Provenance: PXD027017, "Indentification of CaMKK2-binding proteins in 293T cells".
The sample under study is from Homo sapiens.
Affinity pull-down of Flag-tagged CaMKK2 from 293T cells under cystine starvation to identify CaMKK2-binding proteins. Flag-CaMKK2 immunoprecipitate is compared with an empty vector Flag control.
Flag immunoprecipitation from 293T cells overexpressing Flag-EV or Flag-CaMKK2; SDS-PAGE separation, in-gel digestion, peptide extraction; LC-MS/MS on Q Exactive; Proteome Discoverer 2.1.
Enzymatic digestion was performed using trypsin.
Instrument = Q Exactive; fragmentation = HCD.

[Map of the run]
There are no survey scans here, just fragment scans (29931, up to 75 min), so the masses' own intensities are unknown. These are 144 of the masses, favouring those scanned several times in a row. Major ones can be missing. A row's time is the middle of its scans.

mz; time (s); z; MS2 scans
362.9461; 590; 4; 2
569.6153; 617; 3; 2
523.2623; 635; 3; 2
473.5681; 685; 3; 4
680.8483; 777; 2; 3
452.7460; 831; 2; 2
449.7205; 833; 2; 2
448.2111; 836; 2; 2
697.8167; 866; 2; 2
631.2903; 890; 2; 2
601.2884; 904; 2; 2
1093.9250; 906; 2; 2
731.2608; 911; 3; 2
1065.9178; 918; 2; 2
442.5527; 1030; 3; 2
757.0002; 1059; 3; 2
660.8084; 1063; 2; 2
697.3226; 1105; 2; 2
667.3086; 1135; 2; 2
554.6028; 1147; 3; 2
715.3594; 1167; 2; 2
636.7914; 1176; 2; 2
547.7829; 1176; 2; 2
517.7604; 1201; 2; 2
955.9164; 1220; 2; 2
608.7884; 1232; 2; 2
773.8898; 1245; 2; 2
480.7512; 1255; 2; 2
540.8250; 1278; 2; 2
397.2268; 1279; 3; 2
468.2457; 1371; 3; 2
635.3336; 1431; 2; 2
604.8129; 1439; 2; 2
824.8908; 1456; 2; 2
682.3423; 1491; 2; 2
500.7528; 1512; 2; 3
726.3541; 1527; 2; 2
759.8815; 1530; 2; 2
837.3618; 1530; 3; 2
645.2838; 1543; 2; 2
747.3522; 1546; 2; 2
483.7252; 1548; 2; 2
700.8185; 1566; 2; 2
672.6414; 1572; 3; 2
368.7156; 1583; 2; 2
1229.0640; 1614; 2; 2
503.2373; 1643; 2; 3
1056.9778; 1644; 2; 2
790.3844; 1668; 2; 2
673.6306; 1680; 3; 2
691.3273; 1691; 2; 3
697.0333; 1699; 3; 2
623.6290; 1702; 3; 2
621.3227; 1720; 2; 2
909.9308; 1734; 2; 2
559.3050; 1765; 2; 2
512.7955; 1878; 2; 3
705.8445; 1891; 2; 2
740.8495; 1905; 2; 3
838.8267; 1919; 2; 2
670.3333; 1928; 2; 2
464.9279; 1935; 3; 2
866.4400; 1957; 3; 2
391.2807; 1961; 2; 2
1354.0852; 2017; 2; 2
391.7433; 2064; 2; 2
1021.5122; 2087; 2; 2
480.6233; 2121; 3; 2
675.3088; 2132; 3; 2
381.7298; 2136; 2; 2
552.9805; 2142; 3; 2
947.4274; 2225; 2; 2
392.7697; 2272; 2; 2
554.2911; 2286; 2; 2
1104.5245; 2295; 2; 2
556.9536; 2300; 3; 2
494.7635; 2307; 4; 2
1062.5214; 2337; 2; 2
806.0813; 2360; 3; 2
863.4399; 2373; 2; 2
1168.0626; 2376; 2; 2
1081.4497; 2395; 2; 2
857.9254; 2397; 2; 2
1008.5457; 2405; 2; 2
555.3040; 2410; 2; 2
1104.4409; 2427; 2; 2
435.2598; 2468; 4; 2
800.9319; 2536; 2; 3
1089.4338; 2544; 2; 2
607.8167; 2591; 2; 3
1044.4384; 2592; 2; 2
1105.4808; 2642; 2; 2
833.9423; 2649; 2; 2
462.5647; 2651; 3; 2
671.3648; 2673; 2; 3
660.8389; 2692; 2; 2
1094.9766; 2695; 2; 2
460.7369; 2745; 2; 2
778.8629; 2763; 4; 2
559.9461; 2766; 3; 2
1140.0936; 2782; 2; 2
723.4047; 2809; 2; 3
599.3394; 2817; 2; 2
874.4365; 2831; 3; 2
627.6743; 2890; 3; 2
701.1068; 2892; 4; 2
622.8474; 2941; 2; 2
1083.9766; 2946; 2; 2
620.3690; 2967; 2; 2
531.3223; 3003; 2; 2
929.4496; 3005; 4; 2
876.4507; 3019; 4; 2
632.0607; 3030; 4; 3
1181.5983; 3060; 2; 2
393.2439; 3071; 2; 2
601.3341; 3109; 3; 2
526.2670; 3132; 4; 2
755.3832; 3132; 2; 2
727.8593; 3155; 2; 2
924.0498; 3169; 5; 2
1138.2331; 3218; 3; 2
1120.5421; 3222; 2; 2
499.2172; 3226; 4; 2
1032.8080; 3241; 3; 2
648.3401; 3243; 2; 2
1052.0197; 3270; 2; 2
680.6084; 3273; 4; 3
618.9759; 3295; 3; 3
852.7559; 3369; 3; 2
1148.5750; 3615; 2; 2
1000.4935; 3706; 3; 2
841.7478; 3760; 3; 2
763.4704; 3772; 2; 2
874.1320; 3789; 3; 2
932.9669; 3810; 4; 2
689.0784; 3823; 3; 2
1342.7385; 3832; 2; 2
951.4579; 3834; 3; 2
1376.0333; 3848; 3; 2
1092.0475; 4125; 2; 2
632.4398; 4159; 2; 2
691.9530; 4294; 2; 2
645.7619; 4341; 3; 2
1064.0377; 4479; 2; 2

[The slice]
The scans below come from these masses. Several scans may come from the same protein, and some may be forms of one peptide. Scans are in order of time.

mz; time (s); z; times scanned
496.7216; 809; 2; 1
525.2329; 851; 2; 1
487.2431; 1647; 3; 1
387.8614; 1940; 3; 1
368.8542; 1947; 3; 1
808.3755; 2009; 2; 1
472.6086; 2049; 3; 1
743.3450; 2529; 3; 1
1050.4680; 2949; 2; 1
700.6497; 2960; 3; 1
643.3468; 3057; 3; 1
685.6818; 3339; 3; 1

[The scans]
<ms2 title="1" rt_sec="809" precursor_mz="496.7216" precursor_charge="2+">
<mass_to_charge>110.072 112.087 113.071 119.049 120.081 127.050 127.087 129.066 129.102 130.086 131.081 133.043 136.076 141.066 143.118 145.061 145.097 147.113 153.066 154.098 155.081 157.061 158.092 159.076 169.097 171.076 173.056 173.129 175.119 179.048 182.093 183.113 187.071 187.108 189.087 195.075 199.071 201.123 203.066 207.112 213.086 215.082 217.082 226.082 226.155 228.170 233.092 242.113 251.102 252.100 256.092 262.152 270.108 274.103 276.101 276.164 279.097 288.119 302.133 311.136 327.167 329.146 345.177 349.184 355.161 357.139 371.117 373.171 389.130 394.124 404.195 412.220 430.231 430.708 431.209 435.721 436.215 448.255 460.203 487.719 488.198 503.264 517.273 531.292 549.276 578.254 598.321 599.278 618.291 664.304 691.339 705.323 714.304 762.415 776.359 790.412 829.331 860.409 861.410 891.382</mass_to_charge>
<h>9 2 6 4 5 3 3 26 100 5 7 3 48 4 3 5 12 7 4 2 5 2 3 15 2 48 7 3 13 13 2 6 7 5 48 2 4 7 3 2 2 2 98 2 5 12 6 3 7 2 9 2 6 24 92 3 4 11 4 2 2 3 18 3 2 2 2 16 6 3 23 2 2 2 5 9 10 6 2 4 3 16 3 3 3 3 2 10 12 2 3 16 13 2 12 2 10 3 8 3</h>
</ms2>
Rank 1: TDASDVKPC[Carbamidomethyl] (99%)
Protein: Beta-2-glycoprotein 1 (APOH, P02749)
Peak assignments: 133.043 = immonium C(cam); 179.048 = y1; 189.087 = a2; 199.071 = b2-H2O; 217.082 = b2; 256.092 = int. DAS-H2O; 270.108 = b3-H2O; 274.103 = int. DAS; 276.101 = y2; 288.119 = b3; 302.133 = int. SDV; 357.139 = b4-H2O; 373.171 = int. ASDV; 389.130 = int. DASD; 404.195 = y3; 430.231 = int. SDVK; 487.719 = precursor-H2O^2; 503.264 = y4; 618.291 = y5; 705.323 = y6; 776.359 = y7; 891.382 = y8

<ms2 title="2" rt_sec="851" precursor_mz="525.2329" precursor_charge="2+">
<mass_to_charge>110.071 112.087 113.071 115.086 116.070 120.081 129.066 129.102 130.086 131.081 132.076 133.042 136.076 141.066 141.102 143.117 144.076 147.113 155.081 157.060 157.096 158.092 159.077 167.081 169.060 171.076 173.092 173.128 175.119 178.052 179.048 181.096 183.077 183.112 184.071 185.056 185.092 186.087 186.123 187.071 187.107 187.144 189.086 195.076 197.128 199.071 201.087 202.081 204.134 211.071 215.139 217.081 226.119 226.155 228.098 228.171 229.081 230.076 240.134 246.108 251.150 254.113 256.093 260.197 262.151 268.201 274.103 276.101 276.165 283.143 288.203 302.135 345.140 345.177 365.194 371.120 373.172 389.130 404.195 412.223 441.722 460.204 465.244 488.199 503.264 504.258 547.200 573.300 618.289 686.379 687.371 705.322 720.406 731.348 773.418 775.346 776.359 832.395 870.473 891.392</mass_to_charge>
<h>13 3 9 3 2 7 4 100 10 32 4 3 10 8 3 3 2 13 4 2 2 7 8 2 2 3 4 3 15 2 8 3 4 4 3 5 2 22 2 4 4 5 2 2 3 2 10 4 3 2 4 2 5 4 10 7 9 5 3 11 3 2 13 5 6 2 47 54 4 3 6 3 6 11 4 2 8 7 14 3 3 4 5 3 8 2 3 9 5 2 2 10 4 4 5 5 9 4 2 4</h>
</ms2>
Compared with scan 1, the neutral mass is about 57.02 Da heavier. Recurring here: that scan's y1, y2, y3, y4, y5, y6, y7 and y8. Moved by the same mass: that scan's b2 to 274.103, b3 to 345.140.
Rank 1: [Carbamidomethyl]-TDASDVKPC[Carbamidomethyl] (90%)
Protein: Beta-2-glycoprotein 1 (APOH, P02749)
Peak assignments: 131.081 = a1; 133.042 = immonium C(cam); 159.077 = b1; 179.048 = y1; 246.108 = a2; 256.093 = b2-H2O; 274.103 = b2; 276.101 = y2; 302.135 = int. SDV; 345.140 = b3; 373.172 = int. ASDV; 389.130 = int. DASD; 404.195 = y3; 503.264 = y4; 547.200 = b5; 618.289 = y5; 705.322 = y6; 776.359 = y7; 891.392 = y8

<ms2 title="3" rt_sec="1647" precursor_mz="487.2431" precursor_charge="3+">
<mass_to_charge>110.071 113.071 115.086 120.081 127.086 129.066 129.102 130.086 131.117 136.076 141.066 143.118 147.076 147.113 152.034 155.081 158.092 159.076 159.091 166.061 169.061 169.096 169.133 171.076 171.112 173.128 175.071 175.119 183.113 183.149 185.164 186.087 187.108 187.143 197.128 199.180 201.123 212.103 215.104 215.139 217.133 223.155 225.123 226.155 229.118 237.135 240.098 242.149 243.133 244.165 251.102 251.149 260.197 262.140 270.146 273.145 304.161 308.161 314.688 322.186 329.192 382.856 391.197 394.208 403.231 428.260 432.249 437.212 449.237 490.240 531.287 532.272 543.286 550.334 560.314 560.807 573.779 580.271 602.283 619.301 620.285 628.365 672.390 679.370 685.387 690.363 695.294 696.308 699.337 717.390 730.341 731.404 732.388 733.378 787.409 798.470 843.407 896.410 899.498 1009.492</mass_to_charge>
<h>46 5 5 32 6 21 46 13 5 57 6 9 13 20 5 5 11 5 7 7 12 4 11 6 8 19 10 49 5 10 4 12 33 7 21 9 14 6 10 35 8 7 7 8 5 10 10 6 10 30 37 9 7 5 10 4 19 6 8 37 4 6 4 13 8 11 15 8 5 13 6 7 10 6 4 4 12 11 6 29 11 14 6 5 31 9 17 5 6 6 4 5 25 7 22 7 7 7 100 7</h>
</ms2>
Rank 1: DVVHLDSEKDFR (99%)
Protein: Protein disulfide-isomerase A5 (PDIA5, Q14554)
Peak assignments: 110.071 = immonium H; 120.081 = immonium F; 158.092 = y1-NH3; 175.119 = y1; 187.108 = a2; 215.104 = b2; 322.186 = y2; 382.856 = y9^3; 391.197 = y6^2; 437.212 = y3; 573.779 = y9^2; 896.410 = y7; 1009.492 = y8

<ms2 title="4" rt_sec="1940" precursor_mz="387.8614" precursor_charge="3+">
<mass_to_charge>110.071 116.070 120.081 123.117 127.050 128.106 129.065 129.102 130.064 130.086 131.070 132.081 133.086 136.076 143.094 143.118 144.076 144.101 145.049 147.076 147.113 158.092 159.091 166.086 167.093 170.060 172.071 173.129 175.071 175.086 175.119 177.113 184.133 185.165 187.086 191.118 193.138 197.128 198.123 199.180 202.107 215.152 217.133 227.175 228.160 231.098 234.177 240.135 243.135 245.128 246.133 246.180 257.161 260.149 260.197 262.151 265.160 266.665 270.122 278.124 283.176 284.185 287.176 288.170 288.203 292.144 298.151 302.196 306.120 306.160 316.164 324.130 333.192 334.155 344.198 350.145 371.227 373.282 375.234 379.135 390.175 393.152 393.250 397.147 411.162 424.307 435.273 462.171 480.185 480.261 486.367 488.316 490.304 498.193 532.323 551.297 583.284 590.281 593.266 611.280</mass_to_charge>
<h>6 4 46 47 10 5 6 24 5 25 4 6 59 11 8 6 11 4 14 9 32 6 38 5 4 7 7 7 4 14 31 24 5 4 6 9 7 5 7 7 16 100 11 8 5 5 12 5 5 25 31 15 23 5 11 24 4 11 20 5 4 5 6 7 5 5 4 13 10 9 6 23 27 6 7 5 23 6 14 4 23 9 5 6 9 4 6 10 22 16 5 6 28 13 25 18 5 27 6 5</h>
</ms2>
Rank 1: EH[Carbamidomethyl]SSLAFWK (35%) / [Carbamidomethyl]-EHSSLAFWK (25%) / E[Carbamidomethyl]HSSLAFWK (10%)
Protein: Beta-2-glycoprotein 1 (APOH, P02749), if the peptide is right
Peak assignments, taking the likeliest candidate: 110.071 = immonium H; 120.081 = immonium F; 129.102 = y1-H2O; 130.086 = y1-NH3; 147.113 = y1; 159.091 = immonium W; 306.120 = b2-H2O; 316.164 = y2-NH3; 324.130 = b2; 333.192 = y2; 393.152 = b3-H2O; 411.162 = b3; 480.185 = b4-H2O; 480.261 = y3; 498.193 = b4; 551.297 = y4; 583.284 = a5; 593.266 = b5-H2O; 611.280 = b5

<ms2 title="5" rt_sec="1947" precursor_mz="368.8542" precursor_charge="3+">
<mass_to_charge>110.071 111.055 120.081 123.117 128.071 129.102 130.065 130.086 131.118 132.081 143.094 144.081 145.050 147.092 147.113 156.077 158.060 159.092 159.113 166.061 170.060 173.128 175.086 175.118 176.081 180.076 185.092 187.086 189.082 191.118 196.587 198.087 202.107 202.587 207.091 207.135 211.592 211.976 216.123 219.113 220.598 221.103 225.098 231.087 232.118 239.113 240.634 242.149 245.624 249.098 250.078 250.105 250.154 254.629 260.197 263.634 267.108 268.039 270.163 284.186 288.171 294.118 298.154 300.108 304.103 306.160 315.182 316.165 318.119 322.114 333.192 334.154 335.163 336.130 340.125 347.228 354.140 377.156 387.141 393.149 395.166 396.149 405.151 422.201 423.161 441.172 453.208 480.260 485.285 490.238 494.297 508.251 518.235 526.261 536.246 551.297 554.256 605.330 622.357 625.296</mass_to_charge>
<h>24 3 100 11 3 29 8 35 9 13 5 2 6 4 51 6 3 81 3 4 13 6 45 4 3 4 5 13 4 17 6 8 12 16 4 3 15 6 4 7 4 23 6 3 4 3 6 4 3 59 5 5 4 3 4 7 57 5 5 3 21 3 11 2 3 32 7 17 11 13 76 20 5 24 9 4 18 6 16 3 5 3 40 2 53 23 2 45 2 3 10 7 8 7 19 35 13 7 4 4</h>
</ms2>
Rank 1: EHSSLAFWK (99%)
Protein: Beta-2-glycoprotein 1 (APOH, P02749)
Peak assignments: 110.071 = immonium H; 120.081 = immonium F; 129.102 = y1-H2O; 130.086 = y1-NH3; 147.113 = y1; 159.092 = immonium W; 191.118 = int. AF-CO; 219.113 = int. AF; 225.098 = int. HS; 232.118 = y3-NH3^2; 239.113 = a2; 240.634 = y3^2; 249.098 = b2-H2O; 267.108 = b2; 306.160 = int. FW-CO; 315.182 = y2-H2O; 316.165 = y2-NH3; 333.192 = y2; 334.154 = int. FW; 336.130 = b3-H2O; 354.140 = b3; 423.161 = b4-H2O; 441.172 = b4; 480.260 = y3; 526.261 = a5; 536.246 = b5-H2O; 551.297 = y4; 554.256 = b5; 625.296 = b6

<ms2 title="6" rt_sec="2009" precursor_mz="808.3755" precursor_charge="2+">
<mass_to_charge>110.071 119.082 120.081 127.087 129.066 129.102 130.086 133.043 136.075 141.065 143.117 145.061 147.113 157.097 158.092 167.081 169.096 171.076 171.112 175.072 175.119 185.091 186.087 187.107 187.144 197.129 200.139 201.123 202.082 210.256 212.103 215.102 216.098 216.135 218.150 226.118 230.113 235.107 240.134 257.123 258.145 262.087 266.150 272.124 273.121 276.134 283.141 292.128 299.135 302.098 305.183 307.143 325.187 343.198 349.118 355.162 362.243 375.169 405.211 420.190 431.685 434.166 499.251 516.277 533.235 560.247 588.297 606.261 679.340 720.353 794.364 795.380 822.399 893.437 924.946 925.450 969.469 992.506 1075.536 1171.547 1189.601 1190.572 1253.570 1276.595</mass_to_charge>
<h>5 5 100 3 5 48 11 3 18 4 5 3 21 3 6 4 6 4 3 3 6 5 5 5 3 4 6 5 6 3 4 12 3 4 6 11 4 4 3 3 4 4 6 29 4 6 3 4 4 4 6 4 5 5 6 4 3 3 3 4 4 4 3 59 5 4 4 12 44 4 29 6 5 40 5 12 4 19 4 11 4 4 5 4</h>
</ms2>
Rank 1: AGFSGGM[Oxidation]VVDYPNSAK (99%)
Protein: 18S rRNA (guanine-N(7))-methyltransferase (BUD23, O43709)
Peak assignments: 120.081 = immonium F; 129.066 = b2; 129.102 = y1-H2O; 130.086 = y1-NH3; 136.075 = immonium Y; 145.061 = int. SG; 147.113 = y1; 187.107 = int. VD-CO; 200.139 = y2-H2O; 201.123 = y2-NH3; 202.082 = int. NS; 212.103 = int. PN; 215.102 = int. VD; 218.150 = y2; 235.107 = int. FS; 262.087 = int. GGM[Oxidation]; 273.121 = int. NSA; 276.134 = b3; 292.128 = int. GFS; 299.135 = int. PNS; 305.183 = y3; 349.118 = int. SGGM[Oxidation]; 375.169 = int. YPN; 420.190 = b5; 499.251 = y5-NH3; 516.277 = y5; 560.247 = b7-CH4SO; 679.340 = y6; 794.364 = y7; 893.437 = y8; 992.506 = y9; 1075.536 = y10-CH4SO

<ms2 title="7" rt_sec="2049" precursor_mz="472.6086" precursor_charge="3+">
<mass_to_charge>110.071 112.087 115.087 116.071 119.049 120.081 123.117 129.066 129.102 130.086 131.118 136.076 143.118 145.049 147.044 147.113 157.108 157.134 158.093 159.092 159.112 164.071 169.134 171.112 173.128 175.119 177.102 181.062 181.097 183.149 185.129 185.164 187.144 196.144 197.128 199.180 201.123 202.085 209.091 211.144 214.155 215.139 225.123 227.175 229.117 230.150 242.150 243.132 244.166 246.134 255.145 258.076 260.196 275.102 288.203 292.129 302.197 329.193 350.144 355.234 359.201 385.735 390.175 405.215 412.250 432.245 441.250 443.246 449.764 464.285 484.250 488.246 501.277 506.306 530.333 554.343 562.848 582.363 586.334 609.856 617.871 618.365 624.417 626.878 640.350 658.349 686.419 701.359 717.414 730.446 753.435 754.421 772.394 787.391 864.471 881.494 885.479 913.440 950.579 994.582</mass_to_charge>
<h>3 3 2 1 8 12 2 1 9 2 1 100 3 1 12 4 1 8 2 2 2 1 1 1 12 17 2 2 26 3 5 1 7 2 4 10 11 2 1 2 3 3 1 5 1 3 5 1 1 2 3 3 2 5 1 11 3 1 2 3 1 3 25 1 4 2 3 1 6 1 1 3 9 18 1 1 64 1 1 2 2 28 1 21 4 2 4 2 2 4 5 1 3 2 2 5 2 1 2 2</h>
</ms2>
Rank 1: YQLLQLRPTQR (99%)
Protein: N-alpha-acetyltransferase 16, NatA auxiliary subunit (NAA16, Q6N069)
Peak assignments: 112.087 = immonium R-NH3; 136.076 = immonium Y; 157.108 = y1-H2O; 158.093 = y1-NH3; 175.119 = y1; 199.180 = int. LL-CO; 214.155 = int. QL-CO; 227.175 = int. LL; 242.150 = int. QL; 275.102 = b2-NH3; 292.129 = b2; 329.193 = y5^2; 355.234 = int. QLL; 385.735 = y6^2; 405.215 = b3; 441.250 = y7-NH3^2; 449.764 = y7^2; 484.250 = y4-NH3; 501.277 = y4; 506.306 = y8^2; 562.848 = y9^2; 617.871 = y10-H2O^2; 618.365 = y10-NH3^2; 626.878 = y10^2; 640.350 = y5-NH3; 753.435 = y6-NH3; 881.494 = y7-NH3; 994.582 = b8-H2O

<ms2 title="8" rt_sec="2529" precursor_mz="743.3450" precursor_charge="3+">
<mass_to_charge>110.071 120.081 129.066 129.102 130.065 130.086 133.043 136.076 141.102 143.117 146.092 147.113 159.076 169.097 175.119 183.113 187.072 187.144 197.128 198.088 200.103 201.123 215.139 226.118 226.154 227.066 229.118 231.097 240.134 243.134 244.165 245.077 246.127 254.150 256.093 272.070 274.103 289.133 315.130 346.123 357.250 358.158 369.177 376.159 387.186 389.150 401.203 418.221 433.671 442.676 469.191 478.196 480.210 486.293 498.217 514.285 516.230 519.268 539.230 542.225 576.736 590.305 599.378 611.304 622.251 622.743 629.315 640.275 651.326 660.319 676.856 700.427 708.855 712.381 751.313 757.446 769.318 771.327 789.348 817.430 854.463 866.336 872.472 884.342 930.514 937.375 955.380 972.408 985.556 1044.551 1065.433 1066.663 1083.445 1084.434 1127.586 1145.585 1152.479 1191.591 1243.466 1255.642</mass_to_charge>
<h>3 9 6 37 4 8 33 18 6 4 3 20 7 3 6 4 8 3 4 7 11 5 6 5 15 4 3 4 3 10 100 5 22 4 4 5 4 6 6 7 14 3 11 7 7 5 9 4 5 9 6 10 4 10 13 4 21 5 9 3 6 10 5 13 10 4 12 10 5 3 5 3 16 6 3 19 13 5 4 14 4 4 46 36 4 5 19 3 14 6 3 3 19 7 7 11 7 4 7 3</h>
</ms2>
Rank 1: KC[Carbamidomethyl]SYTEDAQC[Carbamidomethyl]IDGTIE[Methyl]VPK (30%)
Protein: Beta-2-glycoprotein 1 (APOH, P02749), if the peptide is right
Peak assignments: 129.102 = y1-H2O; 130.086 = y1-NH3; 133.043 = immonium C(cam); 136.076 = immonium Y; 147.113 = y1; 159.076 = int. GT; 187.072 = int. DA; 187.144 = int. TI-CO; 197.128 = int. VP; 200.103 = int. AQ; 201.123 = int. ID-CO; 215.139 = int. TI; 226.154 = y2-H2O; 227.066 = int. ED-H2O; 229.118 = int. ID; 231.097 = int. TE; 243.134 = int. E[Methyl]V; 244.165 = y2; 245.077 = int. ED; 256.093 = int. DGT-H2O; 274.103 = int. DGT; 289.133 = b2; 315.130 = int. DAQ; 346.123 = int. TED; 358.158 = b3-H2O; 387.186 = int. IDGT; 389.150 = int. C[Carbamidomethyl]ID; 433.671 = b7-H2O^2; 442.676 = b7^2; 469.191 = b8-H2O^2; 478.196 = b8^2; 486.293 = y4; 539.230 = b4; 542.225 = b9^2; 599.378 = y5; 640.275 = b5; 700.427 = y6; 751.313 = b6-H2O; 757.446 = y7; 769.318 = b6; 854.463 = y8-H2O; 866.336 = b7-H2O; 872.472 = y8; 884.342 = b7; 937.375 = b8-H2O; 955.380 = b8; 985.556 = y9; 1065.433 = b9-H2O; 1083.445 = b9; 1127.586 = y10-H2O; 1145.585 = y10; 1243.466 = b10; 1255.642 = y11-H2O

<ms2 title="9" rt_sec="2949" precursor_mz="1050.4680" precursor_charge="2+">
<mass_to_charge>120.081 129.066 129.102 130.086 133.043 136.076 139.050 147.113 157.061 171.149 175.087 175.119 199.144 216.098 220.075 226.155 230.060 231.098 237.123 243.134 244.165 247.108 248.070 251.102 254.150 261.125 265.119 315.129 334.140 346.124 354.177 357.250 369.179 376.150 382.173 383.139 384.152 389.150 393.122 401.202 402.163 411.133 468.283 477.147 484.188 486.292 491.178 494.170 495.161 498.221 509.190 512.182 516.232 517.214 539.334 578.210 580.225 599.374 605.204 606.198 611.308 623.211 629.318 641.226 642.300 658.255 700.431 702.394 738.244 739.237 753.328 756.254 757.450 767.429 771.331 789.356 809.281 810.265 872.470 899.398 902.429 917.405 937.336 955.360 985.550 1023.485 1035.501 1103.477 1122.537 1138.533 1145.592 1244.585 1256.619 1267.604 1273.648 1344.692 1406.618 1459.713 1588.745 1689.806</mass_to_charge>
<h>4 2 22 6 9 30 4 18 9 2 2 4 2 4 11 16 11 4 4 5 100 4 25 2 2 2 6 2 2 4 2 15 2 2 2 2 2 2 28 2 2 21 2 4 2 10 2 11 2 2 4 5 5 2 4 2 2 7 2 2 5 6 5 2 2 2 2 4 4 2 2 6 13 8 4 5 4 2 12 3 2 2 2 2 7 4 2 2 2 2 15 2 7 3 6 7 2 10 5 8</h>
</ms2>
Rank 1: C[Carbamidomethyl]SYTEDAQC[Carbamidomethyl]IDGTIE[Methyl]VPK (30%)
Protein: Beta-2-glycoprotein 1 (APOH, P02749), if the peptide is right
Peak assignments: 129.102 = y1-H2O; 130.086 = y1-NH3; 133.043 = a1; 136.076 = immonium Y; 147.113 = y1; 220.075 = a2; 226.155 = y2-H2O; 230.060 = b2-H2O; 231.098 = int. TE; 237.123 = int. YT-CO; 243.134 = int. E[Methyl]V; 244.165 = y2; 247.108 = int. YT-H2O; 248.070 = b2; 251.102 = int. SY; 265.119 = int. YT; 315.129 = int. DAQ; 346.124 = int. TED; 383.139 = a3; 389.150 = int. C[Carbamidomethyl]ID; 393.122 = b3-H2O; 411.133 = b3; 468.283 = y4-H2O; 484.188 = a4; 486.292 = y4; 494.170 = b4-H2O; 509.190 = int. YTED; 512.182 = b4; 599.374 = y5; 623.211 = b5-H2O; 641.226 = b5; 700.431 = y6; 738.244 = b6-H2O; 756.254 = b6; 757.450 = y7; 809.281 = b7-H2O; 872.470 = y8; 937.336 = b8-H2O; 955.360 = b8; 985.550 = y9; 1145.592 = y10; 1256.619 = y11-NH3; 1273.648 = y11; 1344.692 = y12; 1459.713 = y13; 1588.745 = y14; 1689.806 = y15

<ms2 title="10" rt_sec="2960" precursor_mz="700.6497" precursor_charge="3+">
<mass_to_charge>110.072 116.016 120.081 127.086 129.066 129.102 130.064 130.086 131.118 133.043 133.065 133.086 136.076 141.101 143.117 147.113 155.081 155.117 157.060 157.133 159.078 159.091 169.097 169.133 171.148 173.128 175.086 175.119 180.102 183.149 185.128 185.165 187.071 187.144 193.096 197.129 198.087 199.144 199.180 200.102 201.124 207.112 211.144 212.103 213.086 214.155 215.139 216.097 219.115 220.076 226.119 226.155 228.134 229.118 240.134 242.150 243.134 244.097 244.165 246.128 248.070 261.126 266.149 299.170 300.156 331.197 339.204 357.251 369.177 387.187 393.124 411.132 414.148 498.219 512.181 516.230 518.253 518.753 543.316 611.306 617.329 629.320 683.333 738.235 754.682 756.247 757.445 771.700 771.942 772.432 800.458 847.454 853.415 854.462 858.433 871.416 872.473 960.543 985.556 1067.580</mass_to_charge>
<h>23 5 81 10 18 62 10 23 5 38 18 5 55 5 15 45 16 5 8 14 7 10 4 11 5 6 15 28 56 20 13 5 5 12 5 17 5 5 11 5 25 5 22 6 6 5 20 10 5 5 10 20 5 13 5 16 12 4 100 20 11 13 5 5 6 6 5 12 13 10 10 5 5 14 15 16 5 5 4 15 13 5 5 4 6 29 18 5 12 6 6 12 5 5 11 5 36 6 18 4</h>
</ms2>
Rank 1: C[Carbamidomethyl]SYTEDAQC[Carbamidomethyl]IDGTIE[Methyl]VPK (65%)
Protein: Beta-2-glycoprotein 1 (APOH, P02749), if the peptide is right
Peak assignments: 129.102 = y1-H2O; 130.086 = y1-NH3; 133.043 = a1; 136.076 = immonium Y; 147.113 = y1; 220.076 = a2; 226.155 = y2-H2O; 244.165 = y2; 248.070 = b2; 387.187 = int. IDGT; 393.124 = b3-H2O; 411.132 = b3; 512.181 = b4; 738.235 = b6-H2O; 756.247 = b6; 757.445 = y7; 854.462 = y8-H2O; 872.473 = y8; 985.556 = y9

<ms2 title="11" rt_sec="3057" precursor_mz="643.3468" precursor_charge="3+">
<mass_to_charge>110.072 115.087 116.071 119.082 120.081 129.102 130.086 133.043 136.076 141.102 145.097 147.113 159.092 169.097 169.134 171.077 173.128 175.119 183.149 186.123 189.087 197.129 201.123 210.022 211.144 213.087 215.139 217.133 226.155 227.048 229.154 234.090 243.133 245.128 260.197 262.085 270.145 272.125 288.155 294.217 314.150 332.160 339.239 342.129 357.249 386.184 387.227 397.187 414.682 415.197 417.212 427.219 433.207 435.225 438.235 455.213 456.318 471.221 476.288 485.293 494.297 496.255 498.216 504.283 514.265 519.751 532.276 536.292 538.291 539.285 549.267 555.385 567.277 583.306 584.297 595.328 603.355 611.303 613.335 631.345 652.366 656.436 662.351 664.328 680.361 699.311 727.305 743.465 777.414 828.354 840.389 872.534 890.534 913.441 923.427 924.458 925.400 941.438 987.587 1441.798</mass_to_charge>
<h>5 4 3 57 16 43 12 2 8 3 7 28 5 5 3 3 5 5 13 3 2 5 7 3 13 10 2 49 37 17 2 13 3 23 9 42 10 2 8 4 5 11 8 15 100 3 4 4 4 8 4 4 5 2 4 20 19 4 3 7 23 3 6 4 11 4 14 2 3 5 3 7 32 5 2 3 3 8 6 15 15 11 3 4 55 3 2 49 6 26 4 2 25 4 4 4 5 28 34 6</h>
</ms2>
Rank 1: no peptide assigned

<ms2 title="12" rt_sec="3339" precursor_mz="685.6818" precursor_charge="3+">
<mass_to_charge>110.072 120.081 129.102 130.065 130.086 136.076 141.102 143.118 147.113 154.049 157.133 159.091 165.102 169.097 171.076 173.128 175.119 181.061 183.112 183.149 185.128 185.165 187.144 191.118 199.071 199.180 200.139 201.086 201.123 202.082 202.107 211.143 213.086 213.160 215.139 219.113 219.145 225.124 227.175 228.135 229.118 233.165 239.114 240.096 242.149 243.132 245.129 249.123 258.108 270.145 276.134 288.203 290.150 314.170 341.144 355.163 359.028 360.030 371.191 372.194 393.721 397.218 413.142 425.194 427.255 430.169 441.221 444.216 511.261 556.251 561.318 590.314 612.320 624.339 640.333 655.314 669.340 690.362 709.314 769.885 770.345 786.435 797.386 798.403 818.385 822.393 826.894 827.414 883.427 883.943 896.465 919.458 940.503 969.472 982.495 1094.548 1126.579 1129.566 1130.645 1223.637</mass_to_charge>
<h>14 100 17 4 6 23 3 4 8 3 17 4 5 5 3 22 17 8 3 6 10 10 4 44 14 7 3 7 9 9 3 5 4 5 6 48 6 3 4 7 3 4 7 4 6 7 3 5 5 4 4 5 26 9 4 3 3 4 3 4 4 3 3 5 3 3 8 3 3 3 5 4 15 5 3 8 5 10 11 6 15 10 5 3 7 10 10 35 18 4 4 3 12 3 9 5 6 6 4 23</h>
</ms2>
Rank 1: AFAINSNNPWLHEC[Carbamidomethyl]LIR (99%)
Protein: N-alpha-acetyltransferase 16, NatA auxiliary subunit (NAA16, Q6N069)
Peak assignments: 110.072 = immonium H; 120.081 = immonium F; 157.133 = int. AI-CO; 159.091 = immonium W; 175.119 = y1; 185.128 = int. AI; 191.118 = a2; 199.180 = int. LI-CO; 200.139 = int. IN-CO; 202.082 = int. NS; 219.113 = b2; 227.175 = int. LI; 228.135 = int. IN; 288.203 = y2; 290.150 = b3; 430.169 = int. NSNN; 561.318 = y4; 612.320 = y9^2; 669.340 = y10^2; 690.362 = y5; 769.885 = y12^2; 818.385 = y13-NH3^2; 826.894 = y13^2; 827.414 = y6; 940.503 = y7; 1126.579 = y8; 1223.637 = y9

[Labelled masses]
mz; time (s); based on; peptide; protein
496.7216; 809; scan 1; TDASDVKPC[Carbamidomethyl]; APOH
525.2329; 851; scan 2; [Carbamidomethyl]-TDASDVKPC[Carbamidomethyl]; APOH
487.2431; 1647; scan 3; DVVHLDSEKDFR; PDIA5
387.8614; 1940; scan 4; EH[Carbamidomethyl]SSLAFWK (only a guess); APOH, if the peptide is right
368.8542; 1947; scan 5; EHSSLAFWK; APOH
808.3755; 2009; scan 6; AGFSGGM[Oxidation]VVDYPNSAK; BUD23
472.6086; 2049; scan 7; YQLLQLRPTQR; NAA16
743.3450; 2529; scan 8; KC[Carbamidomethyl]SYTEDAQC[Carbamidomethyl]IDGTIE[Methyl]VPK (only a guess); APOH, if the peptide is right
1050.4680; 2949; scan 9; C[Carbamidomethyl]SYTEDAQC[Carbamidomethyl]IDGTIE[Methyl]VPK (only a guess); APOH, if the peptide is right
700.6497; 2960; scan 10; C[Carbamidomethyl]SYTEDAQC[Carbamidomethyl]IDGTIE[Methyl]VPK (uncertain); APOH, if the peptide is right
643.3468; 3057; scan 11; unknown; -
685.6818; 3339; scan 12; AFAINSNNPWLHEC[Carbamidomethyl]LIR; NAA16

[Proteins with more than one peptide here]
- Scans 1, 2 and 5: 2 peptides of Beta-2-glycoprotein 1 (APOH, P02749). These scans cover residues 328-345 of its 345 residues. Scans 4, 8, 9 and 10 may belong here too.
- Scans 7 and 12: 2 peptides of N-alpha-acetyltransferase 16, NatA auxiliary subunit (NAA16, Q6N069). These scans cover residues 138-148 and 698-714 of its 864 residues.